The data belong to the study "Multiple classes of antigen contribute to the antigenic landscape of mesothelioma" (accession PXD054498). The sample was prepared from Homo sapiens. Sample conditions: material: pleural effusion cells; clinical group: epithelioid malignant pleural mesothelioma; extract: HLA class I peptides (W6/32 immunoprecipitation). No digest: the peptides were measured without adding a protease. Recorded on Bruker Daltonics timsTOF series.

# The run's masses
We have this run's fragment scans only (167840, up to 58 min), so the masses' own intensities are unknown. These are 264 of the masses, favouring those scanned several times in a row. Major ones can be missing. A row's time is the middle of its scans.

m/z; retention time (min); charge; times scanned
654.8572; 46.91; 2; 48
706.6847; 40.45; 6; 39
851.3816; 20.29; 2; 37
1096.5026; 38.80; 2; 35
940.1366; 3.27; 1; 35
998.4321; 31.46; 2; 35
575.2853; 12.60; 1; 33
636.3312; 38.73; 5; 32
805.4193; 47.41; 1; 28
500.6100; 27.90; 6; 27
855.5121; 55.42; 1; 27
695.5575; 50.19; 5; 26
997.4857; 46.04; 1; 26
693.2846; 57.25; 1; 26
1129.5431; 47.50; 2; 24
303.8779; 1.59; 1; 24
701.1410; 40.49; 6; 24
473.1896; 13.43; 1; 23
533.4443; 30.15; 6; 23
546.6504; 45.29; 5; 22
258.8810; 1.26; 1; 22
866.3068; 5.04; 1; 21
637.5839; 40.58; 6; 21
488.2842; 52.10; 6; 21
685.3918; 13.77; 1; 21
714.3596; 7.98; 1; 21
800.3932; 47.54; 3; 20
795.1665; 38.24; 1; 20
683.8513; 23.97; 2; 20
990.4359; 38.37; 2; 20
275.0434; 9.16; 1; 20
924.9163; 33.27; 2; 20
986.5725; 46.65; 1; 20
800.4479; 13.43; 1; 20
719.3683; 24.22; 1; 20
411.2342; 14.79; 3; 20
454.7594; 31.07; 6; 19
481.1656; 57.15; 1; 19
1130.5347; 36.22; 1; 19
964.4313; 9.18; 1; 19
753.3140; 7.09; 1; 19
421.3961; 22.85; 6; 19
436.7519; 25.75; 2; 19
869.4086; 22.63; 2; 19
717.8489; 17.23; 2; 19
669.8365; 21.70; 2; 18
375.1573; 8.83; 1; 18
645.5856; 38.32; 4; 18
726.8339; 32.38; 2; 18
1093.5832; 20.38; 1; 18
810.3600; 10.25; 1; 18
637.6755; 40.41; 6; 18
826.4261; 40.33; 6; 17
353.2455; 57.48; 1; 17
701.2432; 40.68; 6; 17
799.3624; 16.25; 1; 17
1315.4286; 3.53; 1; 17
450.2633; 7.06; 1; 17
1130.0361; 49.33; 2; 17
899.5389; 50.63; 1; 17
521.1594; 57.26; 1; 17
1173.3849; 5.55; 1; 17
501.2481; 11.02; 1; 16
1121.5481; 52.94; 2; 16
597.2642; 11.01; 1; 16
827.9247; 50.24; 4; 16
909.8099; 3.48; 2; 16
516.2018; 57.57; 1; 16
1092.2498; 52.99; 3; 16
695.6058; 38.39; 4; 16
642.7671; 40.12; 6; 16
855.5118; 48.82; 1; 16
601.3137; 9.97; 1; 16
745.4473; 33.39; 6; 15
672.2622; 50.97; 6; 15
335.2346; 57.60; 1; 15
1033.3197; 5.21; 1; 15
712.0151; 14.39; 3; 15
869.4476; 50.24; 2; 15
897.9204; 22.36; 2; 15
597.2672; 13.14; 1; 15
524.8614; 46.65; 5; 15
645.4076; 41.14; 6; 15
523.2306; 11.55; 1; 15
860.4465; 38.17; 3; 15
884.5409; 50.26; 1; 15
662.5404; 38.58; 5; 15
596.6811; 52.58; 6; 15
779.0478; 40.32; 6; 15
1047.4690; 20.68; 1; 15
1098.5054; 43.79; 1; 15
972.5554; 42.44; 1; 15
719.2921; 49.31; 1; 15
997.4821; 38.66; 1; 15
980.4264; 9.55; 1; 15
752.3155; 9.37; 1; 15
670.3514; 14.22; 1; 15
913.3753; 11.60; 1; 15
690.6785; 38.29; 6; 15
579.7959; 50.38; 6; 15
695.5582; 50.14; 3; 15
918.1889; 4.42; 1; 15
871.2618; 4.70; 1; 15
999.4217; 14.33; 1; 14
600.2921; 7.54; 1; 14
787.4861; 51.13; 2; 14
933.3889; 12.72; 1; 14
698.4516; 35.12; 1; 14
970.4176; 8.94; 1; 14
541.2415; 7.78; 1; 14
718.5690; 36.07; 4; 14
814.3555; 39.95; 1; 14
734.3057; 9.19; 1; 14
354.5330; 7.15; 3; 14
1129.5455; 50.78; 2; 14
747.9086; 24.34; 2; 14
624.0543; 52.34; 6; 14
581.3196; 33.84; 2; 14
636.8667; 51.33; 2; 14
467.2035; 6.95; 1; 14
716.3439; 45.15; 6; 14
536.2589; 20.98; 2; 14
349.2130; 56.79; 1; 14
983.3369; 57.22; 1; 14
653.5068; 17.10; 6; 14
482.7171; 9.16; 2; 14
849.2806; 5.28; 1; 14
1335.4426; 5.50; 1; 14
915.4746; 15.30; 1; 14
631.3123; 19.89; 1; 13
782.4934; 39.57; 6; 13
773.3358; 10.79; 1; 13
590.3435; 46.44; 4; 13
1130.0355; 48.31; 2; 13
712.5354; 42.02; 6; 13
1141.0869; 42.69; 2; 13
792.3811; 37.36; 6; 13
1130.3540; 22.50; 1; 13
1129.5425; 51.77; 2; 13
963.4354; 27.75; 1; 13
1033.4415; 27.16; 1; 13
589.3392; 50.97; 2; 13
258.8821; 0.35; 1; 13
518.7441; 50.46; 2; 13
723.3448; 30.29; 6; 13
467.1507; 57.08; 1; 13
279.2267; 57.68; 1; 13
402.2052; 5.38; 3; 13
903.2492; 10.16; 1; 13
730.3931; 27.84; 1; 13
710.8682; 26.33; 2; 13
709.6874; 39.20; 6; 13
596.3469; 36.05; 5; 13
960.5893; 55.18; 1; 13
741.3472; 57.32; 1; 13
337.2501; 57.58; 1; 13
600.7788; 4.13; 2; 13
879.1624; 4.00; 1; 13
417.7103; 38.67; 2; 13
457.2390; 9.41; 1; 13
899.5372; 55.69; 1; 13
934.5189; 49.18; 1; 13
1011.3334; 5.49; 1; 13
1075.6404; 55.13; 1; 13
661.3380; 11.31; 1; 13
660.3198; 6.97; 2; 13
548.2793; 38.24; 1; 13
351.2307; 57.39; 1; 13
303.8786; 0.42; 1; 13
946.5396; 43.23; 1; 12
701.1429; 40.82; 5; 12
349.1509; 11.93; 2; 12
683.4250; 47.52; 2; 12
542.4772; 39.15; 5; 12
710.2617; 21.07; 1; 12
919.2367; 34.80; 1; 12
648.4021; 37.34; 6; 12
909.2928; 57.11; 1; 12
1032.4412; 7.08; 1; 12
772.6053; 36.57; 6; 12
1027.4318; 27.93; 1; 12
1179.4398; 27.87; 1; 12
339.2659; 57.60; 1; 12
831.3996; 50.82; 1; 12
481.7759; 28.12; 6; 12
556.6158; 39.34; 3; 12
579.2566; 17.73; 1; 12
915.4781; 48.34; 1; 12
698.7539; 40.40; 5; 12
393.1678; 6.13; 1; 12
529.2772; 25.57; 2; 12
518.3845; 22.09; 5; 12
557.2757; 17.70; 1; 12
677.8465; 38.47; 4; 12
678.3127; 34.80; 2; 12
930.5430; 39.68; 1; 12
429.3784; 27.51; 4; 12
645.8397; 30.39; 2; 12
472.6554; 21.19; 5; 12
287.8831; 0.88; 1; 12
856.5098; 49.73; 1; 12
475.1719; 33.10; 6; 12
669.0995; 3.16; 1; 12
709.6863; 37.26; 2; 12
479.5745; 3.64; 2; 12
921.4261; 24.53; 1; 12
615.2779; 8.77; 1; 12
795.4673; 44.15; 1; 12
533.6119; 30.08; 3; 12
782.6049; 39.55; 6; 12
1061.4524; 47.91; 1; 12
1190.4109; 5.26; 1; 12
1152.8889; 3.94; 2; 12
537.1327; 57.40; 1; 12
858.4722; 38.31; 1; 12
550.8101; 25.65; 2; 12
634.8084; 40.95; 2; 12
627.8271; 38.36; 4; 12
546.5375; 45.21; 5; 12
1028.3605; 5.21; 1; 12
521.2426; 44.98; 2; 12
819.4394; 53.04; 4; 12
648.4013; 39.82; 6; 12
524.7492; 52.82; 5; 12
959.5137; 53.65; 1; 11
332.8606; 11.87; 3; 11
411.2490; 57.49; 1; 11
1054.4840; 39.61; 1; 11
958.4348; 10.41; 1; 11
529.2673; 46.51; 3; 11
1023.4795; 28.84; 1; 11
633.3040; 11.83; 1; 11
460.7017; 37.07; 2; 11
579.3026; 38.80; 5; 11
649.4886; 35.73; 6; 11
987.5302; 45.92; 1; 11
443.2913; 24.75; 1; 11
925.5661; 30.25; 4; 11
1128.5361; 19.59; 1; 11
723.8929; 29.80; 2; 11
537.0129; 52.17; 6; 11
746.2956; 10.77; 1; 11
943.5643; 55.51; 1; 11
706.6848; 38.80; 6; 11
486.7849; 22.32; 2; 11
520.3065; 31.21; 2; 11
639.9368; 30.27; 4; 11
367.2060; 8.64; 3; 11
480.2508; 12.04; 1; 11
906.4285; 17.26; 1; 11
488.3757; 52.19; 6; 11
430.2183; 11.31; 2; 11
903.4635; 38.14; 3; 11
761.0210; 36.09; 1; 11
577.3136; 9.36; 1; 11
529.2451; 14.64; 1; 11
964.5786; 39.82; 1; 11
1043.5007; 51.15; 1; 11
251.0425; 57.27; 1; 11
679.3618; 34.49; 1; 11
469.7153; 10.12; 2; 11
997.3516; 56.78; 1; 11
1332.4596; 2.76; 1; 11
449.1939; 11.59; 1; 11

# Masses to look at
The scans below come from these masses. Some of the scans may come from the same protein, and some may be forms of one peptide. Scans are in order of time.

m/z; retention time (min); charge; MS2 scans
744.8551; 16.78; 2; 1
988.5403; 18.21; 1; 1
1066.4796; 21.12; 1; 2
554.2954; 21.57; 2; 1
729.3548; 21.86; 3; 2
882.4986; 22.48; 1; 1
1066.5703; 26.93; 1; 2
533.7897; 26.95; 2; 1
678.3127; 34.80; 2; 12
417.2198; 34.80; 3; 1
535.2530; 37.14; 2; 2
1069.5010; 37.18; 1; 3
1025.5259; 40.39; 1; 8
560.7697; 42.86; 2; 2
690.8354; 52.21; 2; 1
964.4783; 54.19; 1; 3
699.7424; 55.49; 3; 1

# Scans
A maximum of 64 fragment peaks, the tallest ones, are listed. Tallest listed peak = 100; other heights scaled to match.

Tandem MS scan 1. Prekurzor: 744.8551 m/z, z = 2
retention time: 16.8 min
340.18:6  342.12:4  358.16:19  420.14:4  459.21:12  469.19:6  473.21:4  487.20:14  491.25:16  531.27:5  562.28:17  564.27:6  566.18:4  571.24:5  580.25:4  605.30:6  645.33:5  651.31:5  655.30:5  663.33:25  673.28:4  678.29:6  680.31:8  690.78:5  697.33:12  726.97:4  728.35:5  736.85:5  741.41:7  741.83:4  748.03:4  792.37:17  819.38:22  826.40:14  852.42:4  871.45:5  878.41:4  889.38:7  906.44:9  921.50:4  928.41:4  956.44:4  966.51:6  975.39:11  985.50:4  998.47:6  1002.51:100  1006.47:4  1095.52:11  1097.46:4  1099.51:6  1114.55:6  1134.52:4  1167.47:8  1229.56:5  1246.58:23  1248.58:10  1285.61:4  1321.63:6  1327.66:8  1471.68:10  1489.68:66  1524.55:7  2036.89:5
Annotation:
- 491.25: y4
- 562.28: y5
- 663.33: y6
- 792.37: y7
- 1002.51: y9
- 1246.58: y11
- 358.16: b3
- 487.20: b4
- 697.33: b6
- 826.40: b7
- 998.47: b9
- 1099.51: b10
- 645.33: y6-H2O
- 985.50: y9-NH3
- 1114.55: y10-NH3
- 1229.56: y11-NH3
- 469.19: b4-H2O
- 605.30: b11-H2O++
- 459.21: a4
- 340.18: internal-EPL
Peptide candidates:
#1 LEDEPLETATKEN, 99%
Source protein: Erlin-2 (ERLIN2, O94905)

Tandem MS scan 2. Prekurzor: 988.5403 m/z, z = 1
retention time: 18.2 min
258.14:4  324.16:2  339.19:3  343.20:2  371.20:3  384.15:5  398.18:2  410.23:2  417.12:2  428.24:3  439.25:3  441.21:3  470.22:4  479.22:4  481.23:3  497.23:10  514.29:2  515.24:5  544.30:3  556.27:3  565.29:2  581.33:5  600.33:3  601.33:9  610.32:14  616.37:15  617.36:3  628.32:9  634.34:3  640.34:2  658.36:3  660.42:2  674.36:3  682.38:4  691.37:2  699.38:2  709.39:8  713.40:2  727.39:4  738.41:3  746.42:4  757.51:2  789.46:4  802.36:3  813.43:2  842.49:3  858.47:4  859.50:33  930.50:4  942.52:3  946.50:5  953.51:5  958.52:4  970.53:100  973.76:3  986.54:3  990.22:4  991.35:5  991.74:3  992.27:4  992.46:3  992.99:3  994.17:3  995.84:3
Annotation:
- 859.50: y9
- 371.20: b4
- 515.24: b6
- 628.32: b7
- 727.39: b8
- 514.29: y5-NH3
- 600.33: y6-H2O
- 601.33: y6-NH3
- 658.36: y7-NH3
- 842.49: y9-NH3
- 497.23: b6-H2O
- 610.32: b7-H2O
- 709.39: b8-H2O
- 343.20: a4
- 970.53: precursor-H2O
- 258.14: internal-LGS
Peptide candidates:
#1 EALGSGLVSR, 99%
Source protein: Delta(3,5)-Delta(2,4)-dienoyl-CoA isomerase, mitochondrial (ECH1, Q13011)

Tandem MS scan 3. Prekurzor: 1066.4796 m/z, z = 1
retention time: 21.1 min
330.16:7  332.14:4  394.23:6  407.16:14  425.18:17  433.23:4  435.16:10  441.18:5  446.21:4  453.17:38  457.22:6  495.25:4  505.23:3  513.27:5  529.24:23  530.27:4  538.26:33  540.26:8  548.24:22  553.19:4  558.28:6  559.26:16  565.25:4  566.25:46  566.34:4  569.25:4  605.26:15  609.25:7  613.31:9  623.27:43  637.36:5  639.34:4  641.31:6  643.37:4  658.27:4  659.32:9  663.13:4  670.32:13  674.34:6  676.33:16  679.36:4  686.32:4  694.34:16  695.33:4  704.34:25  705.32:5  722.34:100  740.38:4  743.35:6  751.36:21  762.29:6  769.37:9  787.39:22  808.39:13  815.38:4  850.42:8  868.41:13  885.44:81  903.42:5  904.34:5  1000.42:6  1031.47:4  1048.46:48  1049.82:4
Annotation:
- 751.36: y6
- 808.39: y7
- 453.17: b4
- 566.25: b5
- 623.27: b6
- 722.34: b7
- 435.16: b4-H2O
- 548.24: b5-H2O
- 605.26: b6-H2O
- 704.34: b7-H2O
- 425.18: a4
- 538.26: a5
- 694.34: a7
- 1048.46: precursor-H2O
Peptide candidates:
#1 EEGHIGVYY, 99%
Source protein: Erlin-2 (ERLIN2, O94905)

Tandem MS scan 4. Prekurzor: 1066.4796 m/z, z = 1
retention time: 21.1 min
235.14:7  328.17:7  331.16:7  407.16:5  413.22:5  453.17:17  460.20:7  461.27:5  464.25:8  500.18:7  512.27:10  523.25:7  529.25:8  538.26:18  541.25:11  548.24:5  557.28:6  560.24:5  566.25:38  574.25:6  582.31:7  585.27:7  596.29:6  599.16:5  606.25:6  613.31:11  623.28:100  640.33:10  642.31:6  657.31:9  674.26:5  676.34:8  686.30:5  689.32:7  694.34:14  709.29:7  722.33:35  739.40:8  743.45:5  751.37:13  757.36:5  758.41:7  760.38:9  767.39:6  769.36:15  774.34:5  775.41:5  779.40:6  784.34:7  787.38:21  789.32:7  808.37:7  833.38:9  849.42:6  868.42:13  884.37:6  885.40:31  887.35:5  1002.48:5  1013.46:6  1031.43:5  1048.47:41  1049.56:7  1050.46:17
The same precursor as scan 3 and at about the same time. The peaks in common include that scan's b4, b5, b6, b7 and y6.
Annotation:
- 751.37: y6
- 808.37: y7
- 453.17: b4
- 566.25: b5
- 623.28: b6
- 722.33: b7
- 885.40: b8
- 548.24: b5-H2O
- 538.26: a5
- 694.34: a7
- 1048.47: precursor-H2O
Peptide candidates:
#1 EEGHIGVYY, 99%
Source protein: Erlin-2 (ERLIN2, O94905)

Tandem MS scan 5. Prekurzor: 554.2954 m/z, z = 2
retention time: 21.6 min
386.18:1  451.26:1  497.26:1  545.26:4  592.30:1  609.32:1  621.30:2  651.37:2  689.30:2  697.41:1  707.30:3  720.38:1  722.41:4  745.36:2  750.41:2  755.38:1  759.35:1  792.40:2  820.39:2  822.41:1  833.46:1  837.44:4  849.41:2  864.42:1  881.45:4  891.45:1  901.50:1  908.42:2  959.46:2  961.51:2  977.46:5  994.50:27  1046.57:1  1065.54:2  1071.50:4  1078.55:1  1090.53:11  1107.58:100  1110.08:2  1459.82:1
Annotation:
- 651.37: y5
- 722.41: y6
- 837.44: y7
- 497.26: y8++
- 386.18: b3
- 707.30: b6
- 820.39: b7
- 689.30: b6-H2O
- 959.46: b8-NH3
- 1107.58: precursor
Peptide candidates:
#1 NRDAYSLRI, 90%
Source protein: DnaJ homolog subfamily C member 10 (DNAJC10, Q8IXB1)

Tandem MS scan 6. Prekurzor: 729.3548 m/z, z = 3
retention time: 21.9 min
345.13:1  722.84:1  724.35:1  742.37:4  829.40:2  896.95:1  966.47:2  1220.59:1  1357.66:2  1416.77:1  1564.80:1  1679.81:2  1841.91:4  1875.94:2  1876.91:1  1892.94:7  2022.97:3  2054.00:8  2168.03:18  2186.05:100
Annotation:
- 345.13: y3
- 742.37: y7
- 829.40: y8
- 966.47: y9
- 1564.80: y14
- 1679.81: y15
- 896.95: y16++
- 2022.97: y18
- 1220.59: b10
- 1357.66: b11
- 722.84: b12++
- 1841.91: b16
- 2054.00: b18
- 724.35: y7-H2O
- 1875.94: y17-H2O
- 1876.91: y17-NH3
- 2186.05: precursor
Peptide candidates:
#1 YETIDKELIDHSPKATPDN, 99%
Source protein: NADH dehydrogenase [ubiquinone] 1 beta subcomplex subunit 5, mitochondrial (NDUFB5, O43674)

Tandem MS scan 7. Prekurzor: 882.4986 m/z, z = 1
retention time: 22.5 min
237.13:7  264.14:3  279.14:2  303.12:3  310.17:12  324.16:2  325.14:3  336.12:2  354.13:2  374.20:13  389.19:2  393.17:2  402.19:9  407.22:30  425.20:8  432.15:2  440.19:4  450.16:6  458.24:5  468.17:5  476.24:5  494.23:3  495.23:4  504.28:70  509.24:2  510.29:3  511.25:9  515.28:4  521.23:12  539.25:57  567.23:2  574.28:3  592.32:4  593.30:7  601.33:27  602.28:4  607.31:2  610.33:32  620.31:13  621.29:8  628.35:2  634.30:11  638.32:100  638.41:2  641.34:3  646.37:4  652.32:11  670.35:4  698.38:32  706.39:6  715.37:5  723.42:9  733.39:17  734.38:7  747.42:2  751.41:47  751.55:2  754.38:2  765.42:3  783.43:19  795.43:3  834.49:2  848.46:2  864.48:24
Annotation:
- 646.37: y6
- 783.43: y7
- 237.13: b2
- 324.16: b3
- 425.20: b4
- 539.25: b5
- 638.32: b6
- 751.41: b7
- 628.35: y6-H2O
- 765.42: y7-H2O
- 521.23: b5-H2O
- 620.31: b6-H2O
- 621.29: b6-NH3
- 733.39: b7-H2O
- 734.38: b7-NH3
- 511.25: a5
- 610.33: a6
- 723.42: a7
- 864.48: precursor-H2O
- 303.12: internal-STN
- 402.19: internal-STNV
- 440.19: internal-HSTN
Peptide candidates:
#1 VHSTNVLL, 99%
Source protein: Transcription regulator protein BACH1 (BACH1, O14867)

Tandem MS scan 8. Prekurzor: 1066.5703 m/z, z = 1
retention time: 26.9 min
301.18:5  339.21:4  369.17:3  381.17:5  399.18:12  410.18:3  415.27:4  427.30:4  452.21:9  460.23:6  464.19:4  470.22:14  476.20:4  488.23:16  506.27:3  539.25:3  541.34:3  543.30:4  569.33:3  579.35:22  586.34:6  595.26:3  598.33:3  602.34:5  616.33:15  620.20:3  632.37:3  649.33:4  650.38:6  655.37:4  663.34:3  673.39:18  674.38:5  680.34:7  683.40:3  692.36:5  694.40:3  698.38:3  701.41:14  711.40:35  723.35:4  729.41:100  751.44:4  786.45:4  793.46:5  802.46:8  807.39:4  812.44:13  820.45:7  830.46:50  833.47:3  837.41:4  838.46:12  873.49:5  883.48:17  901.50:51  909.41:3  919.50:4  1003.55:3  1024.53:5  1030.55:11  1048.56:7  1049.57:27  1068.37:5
Annotation:
- 579.35: y5
- 650.38: y6
- 838.46: y8
- 488.23: b5
- 616.33: b6
- 729.41: b7
- 830.46: b8
- 901.50: b9
- 632.37: y6-H2O
- 820.45: y8-H2O
- 470.22: b5-H2O
- 711.40: b7-H2O
- 812.44: b8-H2O
- 883.48: b9-H2O
- 460.23: a5
- 701.41: a7
- 802.46: a8
- 873.49: a9
- 1048.56: precursor-H2O
- 301.18: internal-TAK
Peptide candidates:
#1 EVSTAKLTAF, 99%
Source protein: Bridge-like lipid transfer protein family member 2 (BLTP2, Q14667)

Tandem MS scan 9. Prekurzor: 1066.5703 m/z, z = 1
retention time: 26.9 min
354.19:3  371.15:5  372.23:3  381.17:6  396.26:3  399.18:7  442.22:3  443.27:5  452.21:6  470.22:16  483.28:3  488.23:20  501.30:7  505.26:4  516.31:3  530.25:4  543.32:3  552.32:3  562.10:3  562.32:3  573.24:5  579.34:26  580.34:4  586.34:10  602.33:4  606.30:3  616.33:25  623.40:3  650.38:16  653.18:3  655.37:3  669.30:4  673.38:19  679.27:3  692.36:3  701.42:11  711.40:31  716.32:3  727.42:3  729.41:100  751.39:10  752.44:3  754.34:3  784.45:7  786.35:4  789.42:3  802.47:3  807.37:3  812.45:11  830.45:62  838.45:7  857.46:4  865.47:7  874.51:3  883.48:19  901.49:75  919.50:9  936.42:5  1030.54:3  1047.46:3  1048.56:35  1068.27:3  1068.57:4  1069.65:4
The same precursor as scan 8 and at about the same time. Recurring here: that scan's b5, b6, b7, b8, b9, y5, y6 and y8.
Annotation:
- 579.34: y5
- 650.38: y6
- 838.45: y8
- 488.23: b5
- 616.33: b6
- 729.41: b7
- 830.45: b8
- 901.49: b9
- 562.32: y5-NH3
- 919.50: y9-H2O
- 470.22: b5-H2O
- 711.40: b7-H2O
- 812.45: b8-H2O
- 883.48: b9-H2O
- 701.42: a7
- 802.47: a8
- 1048.56: precursor-H2O
Peptide candidates:
#1 EVSTAKLTAF, 99%
Source protein: Bridge-like lipid transfer protein family member 2 (BLTP2, Q14667)

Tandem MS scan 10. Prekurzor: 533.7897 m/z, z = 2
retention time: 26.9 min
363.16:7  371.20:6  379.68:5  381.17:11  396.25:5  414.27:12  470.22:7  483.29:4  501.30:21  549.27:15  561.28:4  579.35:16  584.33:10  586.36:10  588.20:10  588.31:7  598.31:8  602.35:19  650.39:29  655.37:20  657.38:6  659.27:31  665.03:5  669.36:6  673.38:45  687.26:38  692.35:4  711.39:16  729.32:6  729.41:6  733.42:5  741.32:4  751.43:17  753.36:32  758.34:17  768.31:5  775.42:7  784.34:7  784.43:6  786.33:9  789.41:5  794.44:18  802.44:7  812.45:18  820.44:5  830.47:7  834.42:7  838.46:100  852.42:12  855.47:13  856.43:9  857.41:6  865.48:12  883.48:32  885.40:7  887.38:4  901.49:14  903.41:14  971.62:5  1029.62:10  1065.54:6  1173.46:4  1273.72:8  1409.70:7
Same neutral mass as scan 8, in a different charge state and at about the same time. Shared peaks include scan 8's b7, b8, b9, y5, y6 and y8.
Annotation:
- 579.35: y5
- 650.39: y6
- 751.43: y7
- 838.46: y8
- 729.41: b7
- 830.47: b8
- 901.49: b9
- 733.42: y7-H2O
- 820.44: y8-H2O
- 470.22: b5-H2O
- 598.31: b6-H2O
- 711.39: b7-H2O
- 812.45: b8-H2O
- 883.48: b9-H2O
- 414.27: internal-TAKL
Peptide candidates:
#1 EVSTAKLTAF, 99%
Source protein: Bridge-like lipid transfer protein family member 2 (BLTP2, Q14667)

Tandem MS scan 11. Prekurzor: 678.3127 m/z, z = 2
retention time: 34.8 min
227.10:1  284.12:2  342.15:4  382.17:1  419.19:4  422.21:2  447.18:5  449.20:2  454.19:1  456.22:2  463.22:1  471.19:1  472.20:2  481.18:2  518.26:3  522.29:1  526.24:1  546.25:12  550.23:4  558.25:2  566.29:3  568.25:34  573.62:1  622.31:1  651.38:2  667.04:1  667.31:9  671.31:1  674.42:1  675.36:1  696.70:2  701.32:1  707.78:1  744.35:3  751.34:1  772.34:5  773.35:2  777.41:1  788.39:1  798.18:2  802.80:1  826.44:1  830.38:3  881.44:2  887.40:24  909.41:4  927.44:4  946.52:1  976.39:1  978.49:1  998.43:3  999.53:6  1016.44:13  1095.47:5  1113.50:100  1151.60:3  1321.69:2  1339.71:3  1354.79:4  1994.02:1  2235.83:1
Annotation:
- 342.15: y2
- 471.19: y3
- 568.25: y4
- 667.31: y5
- 830.38: y6
- 887.40: y7
- 1016.44: y8
- 1113.50: y9
- 526.24: b5
- 788.39: b7
- 550.23: y4-H2O
- 998.43: y8-H2O
- 1095.47: y9-H2O
- 671.31: b6-H2O
- 227.10: internal-PE
- 284.12: internal-PEG
- 447.18: internal-PEGY
- 449.20: internal-EGYV
- 463.22: internal-VPEH
- 546.25: internal-PEGYV
Peptide candidates:
#1 EIPEGYVPEHW, 99%
Source protein: NADH dehydrogenase [ubiquinone] 1 beta subcomplex subunit 5, mitochondrial (NDUFB5, O43674)

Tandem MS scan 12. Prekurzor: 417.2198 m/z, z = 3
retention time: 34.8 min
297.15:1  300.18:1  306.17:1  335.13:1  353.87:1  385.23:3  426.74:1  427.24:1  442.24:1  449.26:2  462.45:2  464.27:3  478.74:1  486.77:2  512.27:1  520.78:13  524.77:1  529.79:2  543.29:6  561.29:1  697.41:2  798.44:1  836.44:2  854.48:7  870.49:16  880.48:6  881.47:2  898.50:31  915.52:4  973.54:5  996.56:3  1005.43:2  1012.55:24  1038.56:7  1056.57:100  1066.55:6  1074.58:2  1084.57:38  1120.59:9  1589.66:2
Annotation:
- 1120.59: y9
- 543.29: b4
- 385.23: b6++
- 898.50: b7
- 1084.57: b9
- 880.48: b7-H2O
- 881.47: b7-NH3
- 1066.55: b9-H2O
- 870.49: a7
- 1056.57: a9
Peptide candidates:
#1 ETRRLLEDAF, 85%
Source protein: Probable ATP-dependent RNA helicase DHX34 (DHX34, Q14147)

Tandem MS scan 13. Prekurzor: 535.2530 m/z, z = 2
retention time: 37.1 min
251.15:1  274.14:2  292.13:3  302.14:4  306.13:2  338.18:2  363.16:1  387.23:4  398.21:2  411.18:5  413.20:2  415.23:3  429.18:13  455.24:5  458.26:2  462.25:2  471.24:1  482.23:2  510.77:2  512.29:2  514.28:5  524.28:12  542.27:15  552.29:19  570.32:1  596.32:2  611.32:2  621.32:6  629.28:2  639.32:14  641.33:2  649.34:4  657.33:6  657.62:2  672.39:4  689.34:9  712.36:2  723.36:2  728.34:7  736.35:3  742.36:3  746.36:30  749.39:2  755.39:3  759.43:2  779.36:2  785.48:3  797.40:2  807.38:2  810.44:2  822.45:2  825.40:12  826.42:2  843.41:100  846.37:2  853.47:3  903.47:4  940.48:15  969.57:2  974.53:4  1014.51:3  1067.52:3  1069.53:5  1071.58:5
Annotation:
- 292.13: y2
- 429.18: y3
- 542.27: y4
- 689.34: y5
- 746.36: y6
- 843.41: y7
- 641.33: b6
- 411.18: y3-H2O
- 728.34: y6-H2O
- 825.40: y7-H2O
- 413.20: y7-H2O++
- 251.15: internal-LH
- 302.14: internal-PGF
- 338.18: internal-LHS
- 398.21: internal-FLH
- 415.23: internal-PGFL
- 455.24: internal-GFLH
- 552.29: internal-PGFLH
- 639.32: internal-PGFLHS
- 649.34: internal-PPGFLH
Peptide candidates:
#1 EPPGFLHSW, 99%
Source protein: Single-stranded DNA-binding protein 3 (SSBP3, Q9BWW4) (or a close relative)

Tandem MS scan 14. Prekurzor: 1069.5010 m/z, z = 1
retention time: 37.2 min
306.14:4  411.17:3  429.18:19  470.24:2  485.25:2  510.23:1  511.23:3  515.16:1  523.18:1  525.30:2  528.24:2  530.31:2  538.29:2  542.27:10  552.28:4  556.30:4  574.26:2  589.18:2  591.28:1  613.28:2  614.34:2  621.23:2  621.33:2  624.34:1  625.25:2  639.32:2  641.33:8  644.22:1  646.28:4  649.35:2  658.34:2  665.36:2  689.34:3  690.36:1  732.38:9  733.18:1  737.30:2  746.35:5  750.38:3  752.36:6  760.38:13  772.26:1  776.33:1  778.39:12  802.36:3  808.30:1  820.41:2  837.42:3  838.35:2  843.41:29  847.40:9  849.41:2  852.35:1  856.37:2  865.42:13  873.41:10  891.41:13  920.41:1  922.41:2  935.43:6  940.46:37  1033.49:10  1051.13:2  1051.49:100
The same neutral mass as scan 13, at another charge and at about the same time. Recurring here: scan 13's b6, y3, y4, y5, y6 and y7.
Annotation:
- 429.18: y3
- 542.27: y4
- 689.34: y5
- 746.35: y6
- 843.41: y7
- 940.46: y8
- 528.24: b5
- 641.33: b6
- 778.39: b7
- 865.42: b8
- 411.17: y3-H2O
- 510.23: b5-H2O
- 760.38: b7-H2O
- 847.40: b8-H2O
- 837.42: a8
- 1051.49: precursor-H2O
- 485.25: internal-FLHS
- 552.28: internal-PGFLH
- 639.32: internal-PGFLHS
- 649.35: internal-PPGFLH
Peptide candidates:
#1 EPPGFLHSW, 99%
Source protein: Single-stranded DNA-binding protein 3 (SSBP3, Q9BWW4) (or a close relative)

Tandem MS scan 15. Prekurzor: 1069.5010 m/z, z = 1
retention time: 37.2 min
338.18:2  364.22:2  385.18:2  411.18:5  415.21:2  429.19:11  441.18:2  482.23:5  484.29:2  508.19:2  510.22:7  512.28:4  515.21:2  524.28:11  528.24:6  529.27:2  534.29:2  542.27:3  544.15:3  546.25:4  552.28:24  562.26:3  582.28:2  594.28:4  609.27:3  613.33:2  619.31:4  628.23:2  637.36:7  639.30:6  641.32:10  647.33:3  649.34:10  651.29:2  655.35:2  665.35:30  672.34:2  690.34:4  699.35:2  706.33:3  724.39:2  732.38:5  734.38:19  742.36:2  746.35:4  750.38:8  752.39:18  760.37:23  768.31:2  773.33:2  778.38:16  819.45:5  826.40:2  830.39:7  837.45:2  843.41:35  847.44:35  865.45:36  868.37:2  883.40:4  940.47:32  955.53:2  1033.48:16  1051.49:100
Same precursor as scan 14 and at about the same time. Recurring here: that scan's b5, b6, b7, y3, y4, y6, y7 and y8.
Annotation:
- 429.19: y3
- 542.27: y4
- 746.35: y6
- 843.41: y7
- 940.47: y8
- 528.24: b5
- 641.32: b6
- 778.38: b7
- 411.18: y3-H2O
- 510.22: b5-H2O
- 760.37: b7-H2O
- 613.33: a6
- 750.38: a7
- 1051.49: precursor-H2O
- 338.18: internal-LHS
- 512.28: internal-PPGFL
- 649.34: internal-PPGFLH
Peptide candidates:
#1 EPPGFLHSW, 99%
Source protein: Single-stranded DNA-binding protein 3 (SSBP3, Q9BWW4) (or a close relative)

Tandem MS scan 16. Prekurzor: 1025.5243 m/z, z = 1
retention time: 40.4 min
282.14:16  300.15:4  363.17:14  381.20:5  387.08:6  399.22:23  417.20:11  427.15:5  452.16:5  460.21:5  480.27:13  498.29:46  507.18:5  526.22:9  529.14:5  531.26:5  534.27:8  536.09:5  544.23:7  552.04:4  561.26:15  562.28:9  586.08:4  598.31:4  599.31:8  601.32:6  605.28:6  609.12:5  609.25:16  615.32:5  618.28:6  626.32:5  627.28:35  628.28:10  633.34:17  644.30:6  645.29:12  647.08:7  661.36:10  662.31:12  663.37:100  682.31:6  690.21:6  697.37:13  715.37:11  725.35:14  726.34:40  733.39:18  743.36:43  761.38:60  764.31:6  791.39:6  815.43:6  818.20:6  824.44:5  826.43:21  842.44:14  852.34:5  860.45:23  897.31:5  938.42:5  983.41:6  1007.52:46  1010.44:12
Annotation:
- 663.37: y6
- 826.43: y7
- 363.17: b3
- 460.21: b4
- 561.26: b5
- 662.31: b6
- 761.38: b7
- 860.45: b8
- 544.23: b5-NH3
- 644.30: b6-H2O
- 645.29: b6-NH3
- 743.36: b7-H2O
- 842.44: b8-H2O
- 733.39: a7
- 1007.52: precursor-H2O
- 282.14: internal-PTT-H2O
- 300.15: internal-PTT
- 399.22: internal-PTTV
- 498.29: internal-PTTVV
Peptide candidates:
#1 QAYPTTVVF, 99%
Source protein: DnaJ homolog subfamily C member 10 (DNAJC10, Q8IXB1)

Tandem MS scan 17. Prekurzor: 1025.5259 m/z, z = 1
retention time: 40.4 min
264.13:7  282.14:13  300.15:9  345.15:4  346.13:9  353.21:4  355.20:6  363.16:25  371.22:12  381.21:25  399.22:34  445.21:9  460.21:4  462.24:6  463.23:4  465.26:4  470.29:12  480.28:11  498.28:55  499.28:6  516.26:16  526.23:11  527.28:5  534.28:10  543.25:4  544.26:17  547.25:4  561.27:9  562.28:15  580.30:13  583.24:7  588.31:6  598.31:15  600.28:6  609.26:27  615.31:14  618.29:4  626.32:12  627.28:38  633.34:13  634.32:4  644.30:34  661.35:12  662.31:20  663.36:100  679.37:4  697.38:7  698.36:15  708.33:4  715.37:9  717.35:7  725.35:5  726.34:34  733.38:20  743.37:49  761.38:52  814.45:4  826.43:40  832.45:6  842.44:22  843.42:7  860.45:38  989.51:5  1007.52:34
The same precursor as scan 16 and at about the same time. Shared peaks include scan 16's b3, b4, b5, b6, b7, b8, y6 and y7.
Annotation:
- 465.26: y4
- 663.36: y6
- 826.43: y7
- 363.16: b3
- 460.21: b4
- 561.27: b5
- 662.31: b6
- 761.38: b7
- 860.45: b8
- 543.25: b5-H2O
- 644.30: b6-H2O
- 743.37: b7-H2O
- 842.44: b8-H2O
- 843.42: b8-NH3
- 634.32: a6
- 733.38: a7
- 832.45: a8
- 1007.52: precursor-H2O
- 282.14: internal-PTT-H2O
- 300.15: internal-PTT
- 399.22: internal-PTTV
- 498.28: internal-PTTVV
- 499.28: internal-PTTVV 13C
Peptide candidates:
#1 QAYPTTVVF, 99%
Source protein: DnaJ homolog subfamily C member 10 (DNAJC10, Q8IXB1)

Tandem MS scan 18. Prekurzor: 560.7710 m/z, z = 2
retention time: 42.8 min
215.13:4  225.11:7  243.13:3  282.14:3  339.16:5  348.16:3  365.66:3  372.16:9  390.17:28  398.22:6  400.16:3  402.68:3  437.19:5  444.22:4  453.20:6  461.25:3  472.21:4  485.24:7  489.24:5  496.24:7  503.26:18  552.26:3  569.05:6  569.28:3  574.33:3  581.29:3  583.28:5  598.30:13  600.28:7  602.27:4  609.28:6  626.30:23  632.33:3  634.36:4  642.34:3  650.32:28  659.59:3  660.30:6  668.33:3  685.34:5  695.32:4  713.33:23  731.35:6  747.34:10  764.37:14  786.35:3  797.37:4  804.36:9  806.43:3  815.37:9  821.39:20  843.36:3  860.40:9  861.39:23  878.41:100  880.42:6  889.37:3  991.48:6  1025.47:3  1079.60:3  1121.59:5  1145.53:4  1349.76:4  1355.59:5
Annotation:
- 390.17: y3
- 503.26: y4
- 650.32: y5
- 764.37: y6
- 821.39: y7
- 878.41: y8
- 991.48: y9
- 496.24: y9++
- 243.13: b2
- 731.35: b7
- 372.16: y3-H2O
- 485.24: y4-H2O
- 747.34: y6-NH3
- 804.36: y7-NH3
- 402.68: y7-NH3++
- 860.40: y8-H2O
- 861.39: y8-NH3
- 225.11: b2-H2O
- 282.14: b3-H2O
- 339.16: b4-H2O
- 453.20: b5-H2O
- 600.28: b6-H2O
- 713.33: b7-H2O
- 215.13: a2
- 552.26: precursor-NH3++
- 398.22: internal-FLH
Peptide candidates:
#1 ELGGNFLHSF, 99%
Source protein: Single-stranded DNA-binding protein 3 (SSBP3, Q9BWW4)

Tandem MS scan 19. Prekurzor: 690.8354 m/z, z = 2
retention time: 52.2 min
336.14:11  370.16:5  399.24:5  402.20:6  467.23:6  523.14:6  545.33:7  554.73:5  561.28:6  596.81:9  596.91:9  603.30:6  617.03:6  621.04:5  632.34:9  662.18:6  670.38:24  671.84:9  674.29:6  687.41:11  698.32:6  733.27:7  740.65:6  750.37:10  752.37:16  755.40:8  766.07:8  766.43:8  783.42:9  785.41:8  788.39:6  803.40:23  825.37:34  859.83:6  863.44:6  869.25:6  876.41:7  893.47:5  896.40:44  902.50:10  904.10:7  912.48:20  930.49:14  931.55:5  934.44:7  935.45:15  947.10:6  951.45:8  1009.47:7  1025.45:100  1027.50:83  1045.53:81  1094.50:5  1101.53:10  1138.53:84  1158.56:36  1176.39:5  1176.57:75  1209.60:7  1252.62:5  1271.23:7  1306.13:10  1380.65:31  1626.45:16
Annotation:
- 336.14: y2
- 825.37: y6
- 896.40: y7
- 1025.45: y8
- 1138.53: y9
- 783.42: b7
- 930.49: b8
- 1045.53: b9
- 1176.57: b10
- 912.48: b8-H2O
- 1158.56: b10-H2O
- 902.50: a8
- 1380.65: precursor
Peptide candidates:
#1 ELIEARAFDMW, 99%
Source protein: Protein FAM3A (FAM3A, P98173)

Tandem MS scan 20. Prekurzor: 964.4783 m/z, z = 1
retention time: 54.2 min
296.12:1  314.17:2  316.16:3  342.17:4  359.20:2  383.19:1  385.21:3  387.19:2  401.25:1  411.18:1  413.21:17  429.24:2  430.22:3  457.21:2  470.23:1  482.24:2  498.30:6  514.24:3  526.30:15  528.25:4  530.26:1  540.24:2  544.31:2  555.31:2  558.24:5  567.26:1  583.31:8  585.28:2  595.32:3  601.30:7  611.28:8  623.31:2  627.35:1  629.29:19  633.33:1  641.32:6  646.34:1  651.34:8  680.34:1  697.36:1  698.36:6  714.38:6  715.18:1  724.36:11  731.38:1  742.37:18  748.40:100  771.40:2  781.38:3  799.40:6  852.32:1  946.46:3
Annotation:
- 651.34: y6
- 748.40: y7
- 411.18: b4
- 629.29: b6
- 742.37: b7
- 799.40: b8
- 540.24: b5-H2O
- 611.28: b6-H2O
- 724.36: b7-H2O
- 781.38: b8-H2O
- 383.19: a4
- 714.38: a7
- 771.40: a8
- 946.46: precursor-H2O
- 316.16: internal-PFA
- 342.17: internal-PPF
- 413.21: internal-PPFA
- 429.24: internal-PFAL
- 526.30: internal-PPFAL
- 583.31: internal-PPFALG
Peptide candidates:
#1 DTPPFALGF, 99%
Source protein: Bridge-like lipid transfer protein family member 2 (BLTP2, Q14667)

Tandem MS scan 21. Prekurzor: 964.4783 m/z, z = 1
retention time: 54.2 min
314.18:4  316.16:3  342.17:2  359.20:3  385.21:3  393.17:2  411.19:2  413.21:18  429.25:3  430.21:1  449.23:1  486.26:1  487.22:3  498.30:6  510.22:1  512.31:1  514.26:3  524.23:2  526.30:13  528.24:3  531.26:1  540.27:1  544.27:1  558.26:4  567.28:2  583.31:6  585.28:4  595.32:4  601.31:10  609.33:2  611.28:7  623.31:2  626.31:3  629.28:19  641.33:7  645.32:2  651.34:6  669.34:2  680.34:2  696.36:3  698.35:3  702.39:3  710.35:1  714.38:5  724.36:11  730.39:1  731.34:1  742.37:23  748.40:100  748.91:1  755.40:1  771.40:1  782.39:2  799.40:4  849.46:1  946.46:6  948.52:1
The same precursor as scan 20 and at about the same time. Shared peaks include scan 20's b4, b6, b7, b8, y6 and y7.
Annotation:
- 651.34: y6
- 748.40: y7
- 849.46: y8
- 411.19: b4
- 558.26: b5
- 629.28: b6
- 742.37: b7
- 799.40: b8
- 393.17: b4-H2O
- 611.28: b6-H2O
- 724.36: b7-H2O
- 714.38: a7
- 771.40: a8
- 946.46: precursor-H2O
- 316.16: internal-PFA
- 342.17: internal-PPF
- 413.21: internal-PPFA
- 429.25: internal-PFAL
- 486.26: internal-PFALG
- 526.30: internal-PPFAL
Peptide candidates:
#1 DTPPFALGF, 99%
Source protein: Bridge-like lipid transfer protein family member 2 (BLTP2, Q14667)

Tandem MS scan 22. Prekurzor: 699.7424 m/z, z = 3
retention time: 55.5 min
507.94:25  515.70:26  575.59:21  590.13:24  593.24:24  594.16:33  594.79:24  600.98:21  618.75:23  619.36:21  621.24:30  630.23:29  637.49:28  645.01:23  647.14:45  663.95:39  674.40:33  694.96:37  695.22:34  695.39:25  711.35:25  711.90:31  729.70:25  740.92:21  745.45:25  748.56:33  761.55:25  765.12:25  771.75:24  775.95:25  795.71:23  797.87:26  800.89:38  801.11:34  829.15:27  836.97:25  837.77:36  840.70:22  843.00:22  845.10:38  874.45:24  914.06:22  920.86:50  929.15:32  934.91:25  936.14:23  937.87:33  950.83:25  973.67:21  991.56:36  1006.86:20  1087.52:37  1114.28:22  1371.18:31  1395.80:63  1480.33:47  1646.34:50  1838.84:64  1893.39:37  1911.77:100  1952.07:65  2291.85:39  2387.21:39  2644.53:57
Annotation: no ion series assigned
Peptide candidates: no confident match

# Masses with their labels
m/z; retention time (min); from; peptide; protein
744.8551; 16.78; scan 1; LEDEPLETATKEN; ERLIN2
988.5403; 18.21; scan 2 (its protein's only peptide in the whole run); EALGSGLVSR; ECH1 (rests on one peptide)
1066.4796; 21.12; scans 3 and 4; EEGHIGVYY; ERLIN2
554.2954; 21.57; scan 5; NRDAYSLRI; DNAJC10
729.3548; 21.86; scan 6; YETIDKELIDHSPKATPDN; NDUFB5
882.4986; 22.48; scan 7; VHSTNVLL; BACH1
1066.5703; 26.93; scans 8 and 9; EVSTAKLTAF; BLTP2
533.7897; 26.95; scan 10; EVSTAKLTAF; BLTP2
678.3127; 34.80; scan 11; EIPEGYVPEHW; NDUFB5
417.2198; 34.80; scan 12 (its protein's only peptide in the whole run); ETRRLLEDAF; DHX34 (rests on one peptide)
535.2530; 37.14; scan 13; EPPGFLHSW; SSBP3 (or a close relative)
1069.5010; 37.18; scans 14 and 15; EPPGFLHSW; SSBP3 (or a close relative)
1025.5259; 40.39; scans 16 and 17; QAYPTTVVF; DNAJC10
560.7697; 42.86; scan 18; ELGGNFLHSF; SSBP3
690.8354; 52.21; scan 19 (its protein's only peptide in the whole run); ELIEARAFDMW; FAM3A (rests on one peptide)
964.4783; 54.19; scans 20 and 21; DTPPFALGF; BLTP2
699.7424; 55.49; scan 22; unassigned; -

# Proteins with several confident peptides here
- Scans 1, 3 and 4: 2 peptides of Erlin-2 (ERLIN2, O94905). These scans cover residues 27-35 and 327-339 of its 339 residues.
- Scans 5, 16 and 17: 2 peptides of DnaJ homolog subfamily C member 10 (DNAJC10, Q8IXB1). These scans cover residues 521-529 and 654-662 of its 793 residues.
- Scans 6 and 11: 2 peptides of NADH dehydrogenase [ubiquinone] 1 beta subcomplex subunit 5, mitochondrial (NDUFB5, O43674). These scans cover residues 100-110 and 171-189 of its 189 residues.
- Scans 8, 9, 10, 20 and 21: 2 peptides of Bridge-like lipid transfer protein family member 2 (BLTP2, Q14667). These scans cover residues 436-444 and 734-743 of its 2235 residues.
- Scans 13, 14, 15 and 18: 2 peptides of Single-stranded DNA-binding protein 3 (SSBP3, Q9BWW4). These scans cover residues 54-62 and 366-375 of its 388 residues. 1 of the peptides could also come from a close relative.